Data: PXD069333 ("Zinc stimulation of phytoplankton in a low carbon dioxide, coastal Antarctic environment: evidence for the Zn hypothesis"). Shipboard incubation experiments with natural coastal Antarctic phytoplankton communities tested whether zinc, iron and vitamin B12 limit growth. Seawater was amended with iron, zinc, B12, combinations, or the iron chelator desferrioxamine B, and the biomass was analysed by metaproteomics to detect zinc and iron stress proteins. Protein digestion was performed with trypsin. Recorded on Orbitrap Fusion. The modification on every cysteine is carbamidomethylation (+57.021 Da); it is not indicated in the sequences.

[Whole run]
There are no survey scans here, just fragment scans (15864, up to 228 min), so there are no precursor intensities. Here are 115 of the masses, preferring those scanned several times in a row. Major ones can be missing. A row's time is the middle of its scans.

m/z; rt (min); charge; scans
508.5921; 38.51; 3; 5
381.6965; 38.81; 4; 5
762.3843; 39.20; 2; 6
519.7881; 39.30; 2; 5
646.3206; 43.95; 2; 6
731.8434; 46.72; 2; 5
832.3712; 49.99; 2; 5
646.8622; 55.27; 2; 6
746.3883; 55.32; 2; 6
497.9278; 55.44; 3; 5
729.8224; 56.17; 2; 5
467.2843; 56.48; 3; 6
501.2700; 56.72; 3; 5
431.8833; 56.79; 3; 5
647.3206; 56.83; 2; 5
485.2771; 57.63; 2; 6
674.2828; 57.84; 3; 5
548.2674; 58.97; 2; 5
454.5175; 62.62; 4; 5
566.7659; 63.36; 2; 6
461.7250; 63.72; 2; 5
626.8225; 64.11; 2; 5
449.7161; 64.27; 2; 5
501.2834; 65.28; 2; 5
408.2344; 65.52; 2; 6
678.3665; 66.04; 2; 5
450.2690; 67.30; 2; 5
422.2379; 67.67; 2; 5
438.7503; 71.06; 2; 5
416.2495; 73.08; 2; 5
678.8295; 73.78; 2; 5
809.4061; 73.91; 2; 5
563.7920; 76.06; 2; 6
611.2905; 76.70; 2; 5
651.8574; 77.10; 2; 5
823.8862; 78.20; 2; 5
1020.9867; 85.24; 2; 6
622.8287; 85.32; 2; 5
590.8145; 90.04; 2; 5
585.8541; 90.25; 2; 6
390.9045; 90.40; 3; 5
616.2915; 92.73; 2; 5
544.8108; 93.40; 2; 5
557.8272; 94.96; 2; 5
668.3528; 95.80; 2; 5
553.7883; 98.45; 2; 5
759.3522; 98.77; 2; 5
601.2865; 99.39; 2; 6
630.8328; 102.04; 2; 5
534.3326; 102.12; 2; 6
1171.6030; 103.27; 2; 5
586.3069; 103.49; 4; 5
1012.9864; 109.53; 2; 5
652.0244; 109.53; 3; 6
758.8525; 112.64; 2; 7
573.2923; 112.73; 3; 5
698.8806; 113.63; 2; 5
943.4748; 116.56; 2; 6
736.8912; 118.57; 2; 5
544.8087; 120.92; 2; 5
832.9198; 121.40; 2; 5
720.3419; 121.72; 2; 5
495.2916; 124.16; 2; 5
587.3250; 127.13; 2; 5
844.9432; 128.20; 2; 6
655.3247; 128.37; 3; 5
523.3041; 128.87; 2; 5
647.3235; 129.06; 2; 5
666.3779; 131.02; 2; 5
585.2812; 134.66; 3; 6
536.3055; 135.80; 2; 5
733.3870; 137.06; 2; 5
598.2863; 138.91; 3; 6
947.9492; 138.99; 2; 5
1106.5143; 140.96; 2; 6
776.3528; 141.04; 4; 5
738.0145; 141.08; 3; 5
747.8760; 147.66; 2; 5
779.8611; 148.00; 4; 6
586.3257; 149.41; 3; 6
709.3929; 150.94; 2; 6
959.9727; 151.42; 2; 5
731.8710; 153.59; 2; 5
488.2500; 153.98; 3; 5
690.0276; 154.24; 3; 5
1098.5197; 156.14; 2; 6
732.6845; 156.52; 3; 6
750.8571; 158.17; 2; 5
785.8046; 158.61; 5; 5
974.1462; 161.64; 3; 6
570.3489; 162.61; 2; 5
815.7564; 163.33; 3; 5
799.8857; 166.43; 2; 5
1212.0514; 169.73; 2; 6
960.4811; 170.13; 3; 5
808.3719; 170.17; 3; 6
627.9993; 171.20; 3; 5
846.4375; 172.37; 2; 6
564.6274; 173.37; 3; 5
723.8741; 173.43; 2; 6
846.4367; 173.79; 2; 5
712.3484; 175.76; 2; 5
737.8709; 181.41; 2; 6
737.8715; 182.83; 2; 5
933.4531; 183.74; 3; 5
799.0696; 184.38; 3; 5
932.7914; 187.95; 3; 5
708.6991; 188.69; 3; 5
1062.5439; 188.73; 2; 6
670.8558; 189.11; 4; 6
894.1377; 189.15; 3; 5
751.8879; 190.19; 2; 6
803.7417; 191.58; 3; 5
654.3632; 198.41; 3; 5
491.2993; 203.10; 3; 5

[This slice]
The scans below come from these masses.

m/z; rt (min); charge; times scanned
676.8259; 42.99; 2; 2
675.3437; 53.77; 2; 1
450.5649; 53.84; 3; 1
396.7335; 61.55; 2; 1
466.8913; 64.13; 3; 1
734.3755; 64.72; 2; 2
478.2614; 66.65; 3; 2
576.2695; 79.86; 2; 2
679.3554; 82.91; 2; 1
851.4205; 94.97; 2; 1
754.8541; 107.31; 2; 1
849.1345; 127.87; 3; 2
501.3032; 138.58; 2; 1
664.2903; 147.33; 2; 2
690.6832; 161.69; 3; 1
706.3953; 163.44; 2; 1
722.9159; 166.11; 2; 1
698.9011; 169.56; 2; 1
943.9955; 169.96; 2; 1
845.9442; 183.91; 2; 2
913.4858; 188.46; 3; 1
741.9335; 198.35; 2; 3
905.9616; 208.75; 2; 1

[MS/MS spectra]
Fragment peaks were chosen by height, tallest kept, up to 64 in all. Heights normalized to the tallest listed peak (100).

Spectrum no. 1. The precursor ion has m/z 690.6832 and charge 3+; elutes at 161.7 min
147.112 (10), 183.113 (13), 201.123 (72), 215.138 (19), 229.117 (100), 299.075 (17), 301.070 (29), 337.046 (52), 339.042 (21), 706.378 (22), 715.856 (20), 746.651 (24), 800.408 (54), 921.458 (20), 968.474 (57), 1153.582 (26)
Marked peaks: 201.123 -> a2 | 215.138 -> int TL | 229.117 -> b2 | 706.378 -> y6 | 800.408 -> y14++ | 921.458 -> y16++ | 968.474 -> y8 | 1153.582 -> y10
Best candidate: VEIEGLFEGKDFSETLTR
Estimated confidence: 0.90

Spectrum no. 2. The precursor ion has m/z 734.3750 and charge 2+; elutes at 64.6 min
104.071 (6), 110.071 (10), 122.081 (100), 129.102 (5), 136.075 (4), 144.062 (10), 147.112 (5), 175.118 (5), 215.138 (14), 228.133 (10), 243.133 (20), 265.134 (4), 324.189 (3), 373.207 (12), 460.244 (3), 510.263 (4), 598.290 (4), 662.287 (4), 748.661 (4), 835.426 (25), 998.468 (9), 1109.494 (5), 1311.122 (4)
Marked peaks: 110.071 -> H immonium | 129.102 -> y1-H2O | 136.075 -> Y immonium | 147.112 -> y1 | 215.138 -> a2 | 243.133 -> b2 | 324.189 -> b3-H2O | 373.207 -> y3 | 510.263 -> y4 | 835.426 -> y7
Best candidate: ELVQYPVEHPEK
Estimated confidence: 0.90

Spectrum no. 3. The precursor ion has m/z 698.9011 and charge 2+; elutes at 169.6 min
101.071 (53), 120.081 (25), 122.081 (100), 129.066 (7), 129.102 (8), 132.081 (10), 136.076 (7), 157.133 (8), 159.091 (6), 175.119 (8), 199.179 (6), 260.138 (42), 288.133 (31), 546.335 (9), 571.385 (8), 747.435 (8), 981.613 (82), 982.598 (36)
Marked peaks: 101.071 -> Q immonium | 159.091 -> W immonium | 175.119 -> y1 | 260.138 -> a2 | 288.133 -> b2 | 546.335 -> y10-H2O++ | 571.385 -> y5 | 981.613 -> y9
Best candidate: TWQPAIEAVILR
Estimated confidence: 0.90

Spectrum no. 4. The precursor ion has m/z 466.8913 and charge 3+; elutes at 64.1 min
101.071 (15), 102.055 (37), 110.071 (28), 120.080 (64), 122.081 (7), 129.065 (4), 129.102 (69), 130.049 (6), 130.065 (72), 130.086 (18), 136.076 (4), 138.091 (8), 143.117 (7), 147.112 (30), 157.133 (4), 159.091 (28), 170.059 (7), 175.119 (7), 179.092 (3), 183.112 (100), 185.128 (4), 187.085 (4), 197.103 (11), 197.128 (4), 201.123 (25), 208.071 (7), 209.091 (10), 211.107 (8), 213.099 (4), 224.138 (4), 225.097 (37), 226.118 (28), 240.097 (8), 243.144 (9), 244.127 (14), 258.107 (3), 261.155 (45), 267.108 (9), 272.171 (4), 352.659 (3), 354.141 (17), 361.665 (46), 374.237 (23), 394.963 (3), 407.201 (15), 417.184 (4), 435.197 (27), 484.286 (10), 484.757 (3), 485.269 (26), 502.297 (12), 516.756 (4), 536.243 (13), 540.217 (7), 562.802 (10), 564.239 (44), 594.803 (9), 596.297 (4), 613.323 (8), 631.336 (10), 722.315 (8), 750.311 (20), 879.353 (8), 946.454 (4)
Marked peaks: 101.071 -> Q immonium | 102.055 -> a1 | 110.071 -> H immonium | 129.102 -> y1-H2O | 130.086 -> y1-NH3 | 147.112 -> y1 | 159.091 -> W immonium | 201.123 -> a2 | 211.107 -> b2-H2O | 243.144 -> y2-H2O | 244.127 -> y2-NH3 | 261.155 -> y2 | 354.141 -> int SHE | 374.237 -> y3 | 435.197 -> b4-H2O | 484.286 -> y4-H2O | 485.269 -> y4-NH3 | 502.297 -> y4 | 540.217 -> int SHEW | 564.239 -> b5-H2O | 613.323 -> y5-H2O | 631.336 -> y5 | 750.311 -> b6-H2O | 879.353 -> b7-H2O | 946.454 -> y7
Best candidate: EVSHEWEQLNK
Estimated confidence: 0.99

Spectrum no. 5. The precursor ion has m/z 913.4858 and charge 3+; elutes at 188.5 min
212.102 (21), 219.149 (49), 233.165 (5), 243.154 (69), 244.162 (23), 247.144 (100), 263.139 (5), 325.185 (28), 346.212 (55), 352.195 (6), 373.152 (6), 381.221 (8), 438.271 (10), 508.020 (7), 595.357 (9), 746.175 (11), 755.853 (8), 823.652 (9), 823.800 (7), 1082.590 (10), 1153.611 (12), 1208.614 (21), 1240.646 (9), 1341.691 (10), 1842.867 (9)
Marked peaks: 212.102 -> int PN | 219.149 -> a2 | 244.162 -> y2 | 247.144 -> b2 | 325.185 -> int LPN | 346.212 -> b3 | 352.195 -> int TLH | 381.221 -> y3 | 438.271 -> int LPNL | 595.357 -> y5 | 1082.590 -> y10 | 1153.611 -> y11 | 1240.646 -> y12 | 1341.691 -> y13 | 1842.867 -> y18
Best candidate: VFVLPNLLTAEEATSADSSVVTLHPK
Estimated confidence: 0.90

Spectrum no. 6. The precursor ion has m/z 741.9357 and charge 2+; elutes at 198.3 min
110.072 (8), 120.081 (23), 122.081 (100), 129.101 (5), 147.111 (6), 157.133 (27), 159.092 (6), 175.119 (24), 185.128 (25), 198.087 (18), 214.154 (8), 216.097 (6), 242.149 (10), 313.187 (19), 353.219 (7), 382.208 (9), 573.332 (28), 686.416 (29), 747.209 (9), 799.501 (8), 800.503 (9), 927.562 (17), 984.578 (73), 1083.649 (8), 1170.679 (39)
Marked peaks: 157.133 -> a2 | 175.119 -> y1 | 185.128 -> b2 | 198.087 -> int QS-H2O | 214.154 -> int LQ-CO | 216.097 -> int QS | 242.149 -> int LQ | 313.187 -> b3 | 382.208 -> b4-H2O | 573.332 -> y5 | 686.416 -> y6 | 799.501 -> y7 | 800.503 -> y7 iso1 | 927.562 -> y8 | 984.578 -> y9 | 1083.649 -> y10 | 1170.679 -> y11
Best candidate: ALQSVGQIIGEVLR
Estimated confidence: 0.99

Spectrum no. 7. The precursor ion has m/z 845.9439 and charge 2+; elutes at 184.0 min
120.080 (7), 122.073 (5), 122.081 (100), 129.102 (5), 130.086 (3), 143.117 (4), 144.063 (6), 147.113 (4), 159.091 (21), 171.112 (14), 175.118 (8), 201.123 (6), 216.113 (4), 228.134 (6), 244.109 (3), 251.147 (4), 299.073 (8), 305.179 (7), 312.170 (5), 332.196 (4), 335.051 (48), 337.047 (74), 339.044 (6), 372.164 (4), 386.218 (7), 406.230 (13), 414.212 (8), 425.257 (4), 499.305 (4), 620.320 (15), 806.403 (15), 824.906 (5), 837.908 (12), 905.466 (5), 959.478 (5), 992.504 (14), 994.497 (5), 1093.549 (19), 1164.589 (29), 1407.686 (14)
Marked peaks: 129.102 -> y1-H2O | 130.086 -> y1-NH3 | 143.117 -> a2 | 147.113 -> y1 | 159.091 -> W immonium | 171.112 -> b2 | 201.123 -> y2-NH3 | 228.134 -> int GIG | 305.179 -> y3 | 406.230 -> y4 | 414.212 -> int GIGW | 620.320 -> y6 | 806.403 -> y7 | 905.466 -> y8 | 992.504 -> y9 | 1093.549 -> y10 | 1164.589 -> y11 | 1407.686 -> y13
Best candidate: IGIGWATSVWDVTSAK
Estimated confidence: 0.99

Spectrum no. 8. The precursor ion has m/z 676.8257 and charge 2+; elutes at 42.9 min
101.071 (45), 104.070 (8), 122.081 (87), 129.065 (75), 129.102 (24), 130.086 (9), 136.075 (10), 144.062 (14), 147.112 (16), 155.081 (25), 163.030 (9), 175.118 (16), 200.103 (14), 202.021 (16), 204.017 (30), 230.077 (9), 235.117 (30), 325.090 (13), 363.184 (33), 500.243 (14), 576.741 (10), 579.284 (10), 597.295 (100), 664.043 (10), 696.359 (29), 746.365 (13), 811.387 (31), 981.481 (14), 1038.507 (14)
Marked peaks: 101.071 -> a2 | 129.065 -> b2 | 129.102 -> y1-H2O | 130.086 -> y1-NH3 | 147.112 -> y1 | 200.103 -> b3 | 230.077 -> int DGG | 235.117 -> int PH | 363.184 -> y3 | 500.243 -> y4 | 579.284 -> y5-H2O | 597.295 -> y5 | 696.359 -> y6 | 811.387 -> y7 | 981.481 -> y9 | 1038.507 -> y10
Best candidate: GAADGGLDVPHSEK
Estimated confidence: 0.75

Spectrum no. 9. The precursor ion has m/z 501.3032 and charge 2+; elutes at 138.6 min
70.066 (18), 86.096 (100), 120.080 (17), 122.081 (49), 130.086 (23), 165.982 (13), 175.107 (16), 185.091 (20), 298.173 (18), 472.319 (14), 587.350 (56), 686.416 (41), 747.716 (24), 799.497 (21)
Marked peaks: 86.096 -> L/I immonium | 175.107 -> a2 | 185.091 -> b2-H2O | 298.173 -> b3-H2O | 472.319 -> y4 | 587.350 -> y5 | 686.416 -> y6 | 799.497 -> y7
Best candidate: TTLVDALLR
Estimated confidence: 0.99

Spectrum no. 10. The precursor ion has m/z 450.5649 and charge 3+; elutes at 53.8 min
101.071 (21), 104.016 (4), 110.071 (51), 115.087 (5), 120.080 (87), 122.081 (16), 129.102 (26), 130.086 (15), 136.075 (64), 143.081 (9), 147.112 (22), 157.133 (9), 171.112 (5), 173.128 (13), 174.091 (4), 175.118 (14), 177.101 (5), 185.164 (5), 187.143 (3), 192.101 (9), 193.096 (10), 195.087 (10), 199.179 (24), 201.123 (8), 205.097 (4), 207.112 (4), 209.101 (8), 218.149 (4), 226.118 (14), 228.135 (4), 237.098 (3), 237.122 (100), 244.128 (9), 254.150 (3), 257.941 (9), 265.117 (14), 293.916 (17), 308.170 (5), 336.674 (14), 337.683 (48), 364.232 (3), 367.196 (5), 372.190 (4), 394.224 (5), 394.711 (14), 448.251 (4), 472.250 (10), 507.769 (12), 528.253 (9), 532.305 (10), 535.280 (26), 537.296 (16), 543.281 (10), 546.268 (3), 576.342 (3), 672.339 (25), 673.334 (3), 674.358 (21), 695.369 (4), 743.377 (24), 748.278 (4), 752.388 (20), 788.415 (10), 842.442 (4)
Marked peaks: 110.071 -> H immonium | 136.075 -> Y immonium | 175.118 -> y1 | 226.118 -> int AAT-H2O | 237.122 -> a2 | 244.128 -> int AAT | 265.117 -> b2 | 308.170 -> int VAH | 336.674 -> y6++ | 372.190 -> y7++ | 448.251 -> y4 | 472.250 -> y9++ | 507.769 -> y10++ | 535.280 -> y5 | 543.281 -> y11++ | 672.339 -> y6 | 743.377 -> y7 | 842.442 -> y8
Best candidate: TYAATVAHSVSSR
Estimated confidence: 0.99

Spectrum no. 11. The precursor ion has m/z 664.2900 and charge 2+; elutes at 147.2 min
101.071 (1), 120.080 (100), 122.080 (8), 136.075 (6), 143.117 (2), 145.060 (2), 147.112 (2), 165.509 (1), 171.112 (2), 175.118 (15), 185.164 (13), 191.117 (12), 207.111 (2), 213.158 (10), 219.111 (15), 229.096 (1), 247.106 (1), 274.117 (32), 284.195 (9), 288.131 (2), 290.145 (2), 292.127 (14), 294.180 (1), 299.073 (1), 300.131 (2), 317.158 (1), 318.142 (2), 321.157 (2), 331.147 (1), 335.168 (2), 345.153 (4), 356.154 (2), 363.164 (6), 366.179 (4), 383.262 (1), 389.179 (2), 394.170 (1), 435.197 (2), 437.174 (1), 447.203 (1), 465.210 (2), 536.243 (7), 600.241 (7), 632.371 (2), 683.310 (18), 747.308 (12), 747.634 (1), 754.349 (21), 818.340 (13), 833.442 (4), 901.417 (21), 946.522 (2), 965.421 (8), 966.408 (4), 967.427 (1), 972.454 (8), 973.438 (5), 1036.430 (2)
Marked peaks: 120.080 -> F immonium | 145.060 -> b2 | 175.118 -> y1 | 191.117 -> int FA-CO | 219.111 -> int FA | 274.117 -> b3-H2O | 290.145 -> y2 | 292.127 -> b3 | 335.168 -> a4 | 345.153 -> b4-H2O | 363.164 -> b4 | 366.179 -> int FAF | 600.241 -> y4 | 747.308 -> y5 | 818.340 -> y6
Best candidate: GSFAFAFFM(diox)DR
Estimated confidence: 0.90

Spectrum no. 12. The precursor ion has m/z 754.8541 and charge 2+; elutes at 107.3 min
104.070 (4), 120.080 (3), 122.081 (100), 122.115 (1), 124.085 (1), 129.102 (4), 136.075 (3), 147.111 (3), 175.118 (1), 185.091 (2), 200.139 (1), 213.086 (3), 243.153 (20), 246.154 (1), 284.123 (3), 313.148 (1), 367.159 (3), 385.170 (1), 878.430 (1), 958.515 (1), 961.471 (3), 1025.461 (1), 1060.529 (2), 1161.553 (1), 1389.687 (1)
Marked peaks: 120.080 -> F immonium | 175.118 -> y1 | 185.091 -> a2 | 213.086 -> b2 | 246.154 -> y2 | 284.123 -> b3 | 367.159 -> b4-H2O | 385.170 -> b4 | 878.430 -> y7 | 961.471 -> y8-CH4SO | 1025.461 -> y8 | 1060.529 -> y9-CH4SO
Best candidate: DPATVM(ox)FELNEAR
Estimated confidence: 0.90

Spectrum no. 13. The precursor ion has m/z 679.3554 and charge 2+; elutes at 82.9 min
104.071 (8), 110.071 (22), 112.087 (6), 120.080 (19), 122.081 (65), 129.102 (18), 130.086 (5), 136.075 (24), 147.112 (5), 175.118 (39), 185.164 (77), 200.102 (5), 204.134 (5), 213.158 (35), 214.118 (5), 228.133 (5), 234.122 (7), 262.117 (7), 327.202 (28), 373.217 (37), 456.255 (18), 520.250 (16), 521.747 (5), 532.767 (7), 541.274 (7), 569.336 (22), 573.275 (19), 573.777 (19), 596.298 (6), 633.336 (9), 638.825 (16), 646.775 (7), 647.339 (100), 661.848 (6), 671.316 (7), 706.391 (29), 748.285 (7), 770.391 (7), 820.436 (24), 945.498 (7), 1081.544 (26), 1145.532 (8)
Marked peaks: 110.071 -> H immonium | 112.087 -> R-NH3 immonium | 120.080 -> F immonium | 175.118 -> y1 | 185.164 -> a2 | 213.158 -> b2 | 214.118 -> int VN | 234.122 -> int NF-CO | 262.117 -> int NF | 327.202 -> b3 | 373.217 -> y3 | 456.255 -> b4-H2O | 520.250 -> y4 | 532.767 -> b9-H2O++ | 541.274 -> y9-CH4SO++ | 569.336 -> y5-CH4SO | 573.275 -> y9++ | 573.777 -> y9++ iso1 | 633.336 -> y5 | 706.391 -> y6-CH4SO | 770.391 -> y6 | 820.436 -> b7-H2O | 1081.544 -> y9-CH4SO | 1145.532 -> y9
Best candidate: LVNFNHLM(ox)PTR
Estimated confidence: 0.99

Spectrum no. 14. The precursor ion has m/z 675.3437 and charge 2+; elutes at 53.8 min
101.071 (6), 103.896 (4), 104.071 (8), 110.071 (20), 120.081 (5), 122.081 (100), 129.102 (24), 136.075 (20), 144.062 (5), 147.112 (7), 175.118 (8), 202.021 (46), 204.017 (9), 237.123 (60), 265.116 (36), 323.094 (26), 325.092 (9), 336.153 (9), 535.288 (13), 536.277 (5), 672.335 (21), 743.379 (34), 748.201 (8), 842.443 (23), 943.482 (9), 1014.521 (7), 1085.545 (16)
The same neutral mass as scan 10, at another charge and at about the same time. Shared peaks include that scan's b2, y1, y5, y6, y7 and y8.
Marked peaks: 110.071 -> H immonium | 136.075 -> Y immonium | 175.118 -> y1 | 237.123 -> a2 | 265.116 -> b2 | 336.153 -> b3 | 535.288 -> y5 | 672.335 -> y6 | 743.379 -> y7 | 842.443 -> y8 | 943.482 -> y9 | 1014.521 -> y10 | 1085.545 -> y11
Best candidate: TYAATVAHSVSSR
Estimated confidence: 0.99

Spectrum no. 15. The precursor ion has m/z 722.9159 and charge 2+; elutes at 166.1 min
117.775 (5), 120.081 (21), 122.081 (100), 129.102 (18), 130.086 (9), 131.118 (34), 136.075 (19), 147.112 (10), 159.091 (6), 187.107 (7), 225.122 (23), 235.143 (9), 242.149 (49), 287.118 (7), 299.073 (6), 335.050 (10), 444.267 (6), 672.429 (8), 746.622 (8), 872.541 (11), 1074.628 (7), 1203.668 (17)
Marked peaks: 129.102 -> y1-H2O | 130.086 -> y1-NH3 | 147.112 -> y1 | 225.122 -> b2-NH3 | 242.149 -> b2 | 672.429 -> y6 | 872.541 -> y8 | 1074.628 -> y10 | 1203.668 -> y11
Best candidate: LQETTSILLDALK
Estimated confidence: 0.90

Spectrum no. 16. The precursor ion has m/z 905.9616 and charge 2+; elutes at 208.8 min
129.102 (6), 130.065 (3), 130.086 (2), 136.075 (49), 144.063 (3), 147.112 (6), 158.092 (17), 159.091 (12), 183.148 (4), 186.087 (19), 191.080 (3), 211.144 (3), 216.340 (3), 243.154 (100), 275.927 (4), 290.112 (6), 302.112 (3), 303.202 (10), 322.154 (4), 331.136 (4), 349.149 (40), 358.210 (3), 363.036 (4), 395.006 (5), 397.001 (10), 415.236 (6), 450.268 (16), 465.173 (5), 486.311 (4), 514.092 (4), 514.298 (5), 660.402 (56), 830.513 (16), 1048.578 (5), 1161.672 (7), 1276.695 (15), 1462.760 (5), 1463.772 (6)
Marked peaks: 129.102 -> y1-H2O | 130.086 -> y1-NH3 | 136.075 -> Y immonium | 147.112 -> y1 | 158.092 -> a2 | 159.091 -> W immonium | 183.148 -> int LP-CO | 186.087 -> b2 | 211.144 -> int LP | 302.112 -> int WD | 303.202 -> y3 | 331.136 -> b3-H2O | 349.149 -> b3 | 358.210 -> int PLF | 450.268 -> y4 | 465.173 -> int YWD | 514.298 -> int PLFGV | 660.402 -> y6 | 830.513 -> y8 | 1048.578 -> y9 | 1161.672 -> y10 | 1276.695 -> y11 | 1462.760 -> y12 | 1463.772 -> y12 iso1
Best candidate: NAYWDLW(diox)GLPLFGVK
Estimated confidence: 0.90

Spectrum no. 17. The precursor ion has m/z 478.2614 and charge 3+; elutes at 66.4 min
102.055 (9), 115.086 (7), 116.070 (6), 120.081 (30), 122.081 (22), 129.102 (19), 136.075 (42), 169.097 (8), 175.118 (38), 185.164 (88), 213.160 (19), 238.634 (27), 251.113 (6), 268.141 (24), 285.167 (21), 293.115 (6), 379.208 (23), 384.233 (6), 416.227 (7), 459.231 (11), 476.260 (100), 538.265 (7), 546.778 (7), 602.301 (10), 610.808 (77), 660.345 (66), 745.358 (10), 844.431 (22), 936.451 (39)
Marked peaks: 102.055 -> E immonium | 120.081 -> F immonium | 136.075 -> Y immonium | 169.097 -> int PA | 175.118 -> y1 | 185.164 -> a2 | 213.160 -> b2 | 238.634 -> y4++ | 285.167 -> int QR | 379.208 -> y3 | 384.233 -> int VQR | 459.231 -> y4-NH3 | 476.260 -> y4 | 538.265 -> y9-NH3++ | 546.778 -> y9++ | 602.301 -> y10-NH3++ | 610.808 -> y10++ | 660.345 -> y11++ | 936.451 -> y8
Best candidate: IVQRPAYEPGFR
Estimated confidence: 0.99

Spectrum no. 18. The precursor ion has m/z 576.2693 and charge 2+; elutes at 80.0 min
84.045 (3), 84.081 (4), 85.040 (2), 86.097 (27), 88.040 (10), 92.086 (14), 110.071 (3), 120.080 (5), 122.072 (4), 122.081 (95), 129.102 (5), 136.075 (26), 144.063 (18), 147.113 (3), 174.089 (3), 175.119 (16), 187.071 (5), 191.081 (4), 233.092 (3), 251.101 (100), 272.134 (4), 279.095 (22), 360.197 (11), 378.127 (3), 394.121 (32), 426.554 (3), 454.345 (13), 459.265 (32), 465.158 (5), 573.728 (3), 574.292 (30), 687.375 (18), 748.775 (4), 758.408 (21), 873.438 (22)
Marked peaks: 86.097 -> L/I immonium | 88.040 -> a1 | 136.075 -> Y immonium | 175.119 -> y1 | 187.071 -> int DA | 251.101 -> a2 | 272.134 -> y2-NH3 | 279.095 -> b2 | 360.197 -> y3 | 394.121 -> b3 | 459.265 -> y4 | 465.158 -> b4 | 574.292 -> y5 | 687.375 -> y6 | 758.408 -> y7 | 873.438 -> y8
Best candidate: DYDALDVANR
Estimated confidence: 0.99

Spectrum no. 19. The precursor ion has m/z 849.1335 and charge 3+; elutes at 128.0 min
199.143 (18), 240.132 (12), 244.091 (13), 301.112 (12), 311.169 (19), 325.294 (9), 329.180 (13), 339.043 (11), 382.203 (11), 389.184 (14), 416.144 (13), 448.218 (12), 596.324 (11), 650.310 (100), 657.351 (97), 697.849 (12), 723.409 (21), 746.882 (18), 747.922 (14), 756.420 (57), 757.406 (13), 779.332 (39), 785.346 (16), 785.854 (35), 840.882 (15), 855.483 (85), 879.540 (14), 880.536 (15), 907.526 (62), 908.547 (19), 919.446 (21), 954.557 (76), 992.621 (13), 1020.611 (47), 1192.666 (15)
Marked peaks: 199.143 -> b2 | 240.132 -> int PAA | 244.091 -> int DQ | 301.112 -> int GDQ | 311.169 -> int PAAA | 329.180 -> y7++ | 382.203 -> int PAAAA | 657.351 -> y7 | 723.409 -> b7 | 746.882 -> b15++ | 756.420 -> y8 | 855.483 -> y9 | 879.540 -> a9 | 880.536 -> a9 iso1 | 907.526 -> b9 | 954.557 -> y10 | 992.621 -> a10 | 1020.611 -> b10 | 1192.666 -> b12
Best candidate: VVVRPGDAIIGDQDGVVVVPAAAAEK
Estimated confidence: 0.90

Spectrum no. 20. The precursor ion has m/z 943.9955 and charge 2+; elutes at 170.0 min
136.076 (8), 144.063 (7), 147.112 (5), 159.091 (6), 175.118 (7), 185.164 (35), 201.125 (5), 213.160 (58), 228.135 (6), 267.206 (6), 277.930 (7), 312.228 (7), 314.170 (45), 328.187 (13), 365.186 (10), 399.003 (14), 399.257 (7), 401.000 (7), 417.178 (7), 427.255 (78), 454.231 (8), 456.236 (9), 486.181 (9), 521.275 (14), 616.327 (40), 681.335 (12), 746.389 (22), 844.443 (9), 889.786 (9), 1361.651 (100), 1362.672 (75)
Marked peaks: 147.112 -> y1 | 185.164 -> a2 | 213.160 -> b2 | 312.228 -> b3 | 314.170 -> int VDV | 328.187 -> int LVD | 365.186 -> y3 | 399.257 -> a4 | 427.255 -> b4 | 486.181 -> int PGESD | 521.275 -> y5 | 681.335 -> y13++ | 1361.651 -> y13
Best candidate: VLVDVPGESDELLGVMSK
Estimated confidence: 0.90

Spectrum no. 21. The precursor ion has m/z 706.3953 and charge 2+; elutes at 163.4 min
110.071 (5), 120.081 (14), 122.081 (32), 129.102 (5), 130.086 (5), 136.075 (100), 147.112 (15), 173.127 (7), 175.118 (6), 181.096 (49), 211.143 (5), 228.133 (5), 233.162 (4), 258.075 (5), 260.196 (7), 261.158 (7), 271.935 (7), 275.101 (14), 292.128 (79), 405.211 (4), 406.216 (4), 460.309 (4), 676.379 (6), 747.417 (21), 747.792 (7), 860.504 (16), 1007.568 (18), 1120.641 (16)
Marked peaks: 120.081 -> F immonium | 129.102 -> y1-H2O | 130.086 -> y1-NH3 | 136.075 -> Y immonium | 147.112 -> y1 | 233.162 -> int IF-CO | 260.196 -> y2 | 261.158 -> int IF | 275.101 -> b2-NH3 | 292.128 -> b2 | 405.211 -> b3 | 460.309 -> y4 | 676.379 -> y6 | 747.417 -> y7 | 860.504 -> y8 | 1007.568 -> y9 | 1120.641 -> y10
Best candidate: YQIFLASESLIK
Estimated confidence: 0.99

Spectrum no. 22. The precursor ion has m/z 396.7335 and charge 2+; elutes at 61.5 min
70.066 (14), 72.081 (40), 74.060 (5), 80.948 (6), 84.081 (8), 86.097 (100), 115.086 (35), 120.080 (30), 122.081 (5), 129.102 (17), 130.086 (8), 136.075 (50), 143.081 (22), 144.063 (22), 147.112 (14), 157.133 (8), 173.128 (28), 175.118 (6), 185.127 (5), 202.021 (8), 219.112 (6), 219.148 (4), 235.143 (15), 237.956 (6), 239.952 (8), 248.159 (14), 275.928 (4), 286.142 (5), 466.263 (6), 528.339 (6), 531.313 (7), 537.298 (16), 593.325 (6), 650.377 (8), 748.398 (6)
Marked peaks: 74.060 -> T immonium | 84.081 -> K-NH3 immonium | 86.097 -> L/I immonium | 115.086 -> a2 | 120.080 -> F immonium | 129.102 -> y1-H2O | 130.086 -> y1-NH3 | 143.081 -> b2 | 147.112 -> y1 | 157.133 -> int AL-CO | 185.127 -> int AL | 219.112 -> int AF | 248.159 -> y2 | 466.263 -> y4 | 537.298 -> y5 | 650.377 -> y6
Best candidate: AALAFATK
Estimated confidence: 0.90

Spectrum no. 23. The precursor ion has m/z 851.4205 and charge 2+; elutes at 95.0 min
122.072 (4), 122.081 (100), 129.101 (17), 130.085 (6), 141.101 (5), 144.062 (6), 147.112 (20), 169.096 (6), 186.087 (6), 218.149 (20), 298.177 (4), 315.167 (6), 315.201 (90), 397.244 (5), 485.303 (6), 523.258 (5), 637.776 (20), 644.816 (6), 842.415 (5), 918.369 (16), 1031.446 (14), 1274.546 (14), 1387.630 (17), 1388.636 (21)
Marked peaks: 129.101 -> y1-H2O | 130.085 -> y1-NH3 | 141.101 -> int PA-CO | 147.112 -> y1 | 169.096 -> int PA | 186.087 -> b2 | 218.149 -> y2 | 298.177 -> y3-NH3 | 315.201 -> y3 | 485.303 -> y5 | 637.776 -> b11++ | 644.816 -> y11++ | 842.415 -> parent-H2O++ | 918.369 -> b8 | 1031.446 -> b9 | 1274.546 -> b11 | 1387.630 -> b12 | 1388.636 -> b12 iso1
Best candidate: ANIDHHDDIWGLPAK
Estimated confidence: 0.99

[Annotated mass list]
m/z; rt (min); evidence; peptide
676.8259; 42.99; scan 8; GAADGGLDVPHSEK (uncertain)
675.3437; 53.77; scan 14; TYAATVAHSVSSR
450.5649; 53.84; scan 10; TYAATVAHSVSSR
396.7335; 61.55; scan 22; AALAFATK
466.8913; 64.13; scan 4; EVSHEWEQLNK
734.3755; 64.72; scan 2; ELVQYPVEHPEK
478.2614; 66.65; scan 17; IVQRPAYEPGFR
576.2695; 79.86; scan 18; DYDALDVANR
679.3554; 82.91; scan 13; LVNFNHLM(ox)PTR
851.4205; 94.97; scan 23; ANIDHHDDIWGLPAK
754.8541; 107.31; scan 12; DPATVM(ox)FELNEAR
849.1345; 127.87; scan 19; VVVRPGDAIIGDQDGVVVVPAAAAEK
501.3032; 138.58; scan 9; TTLVDALLR
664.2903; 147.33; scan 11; GSFAFAFFM(diox)DR
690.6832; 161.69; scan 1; VEIEGLFEGKDFSETLTR
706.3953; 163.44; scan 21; YQIFLASESLIK
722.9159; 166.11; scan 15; LQETTSILLDALK
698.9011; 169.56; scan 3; TWQPAIEAVILR
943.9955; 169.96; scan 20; VLVDVPGESDELLGVMSK
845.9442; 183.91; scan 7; IGIGWATSVWDVTSAK
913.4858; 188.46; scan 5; VFVLPNLLTAEEATSADSSVVTLHPK
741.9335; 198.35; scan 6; ALQSVGQIIGEVLR
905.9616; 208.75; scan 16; NAYWDLW(diox)GLPLFGVK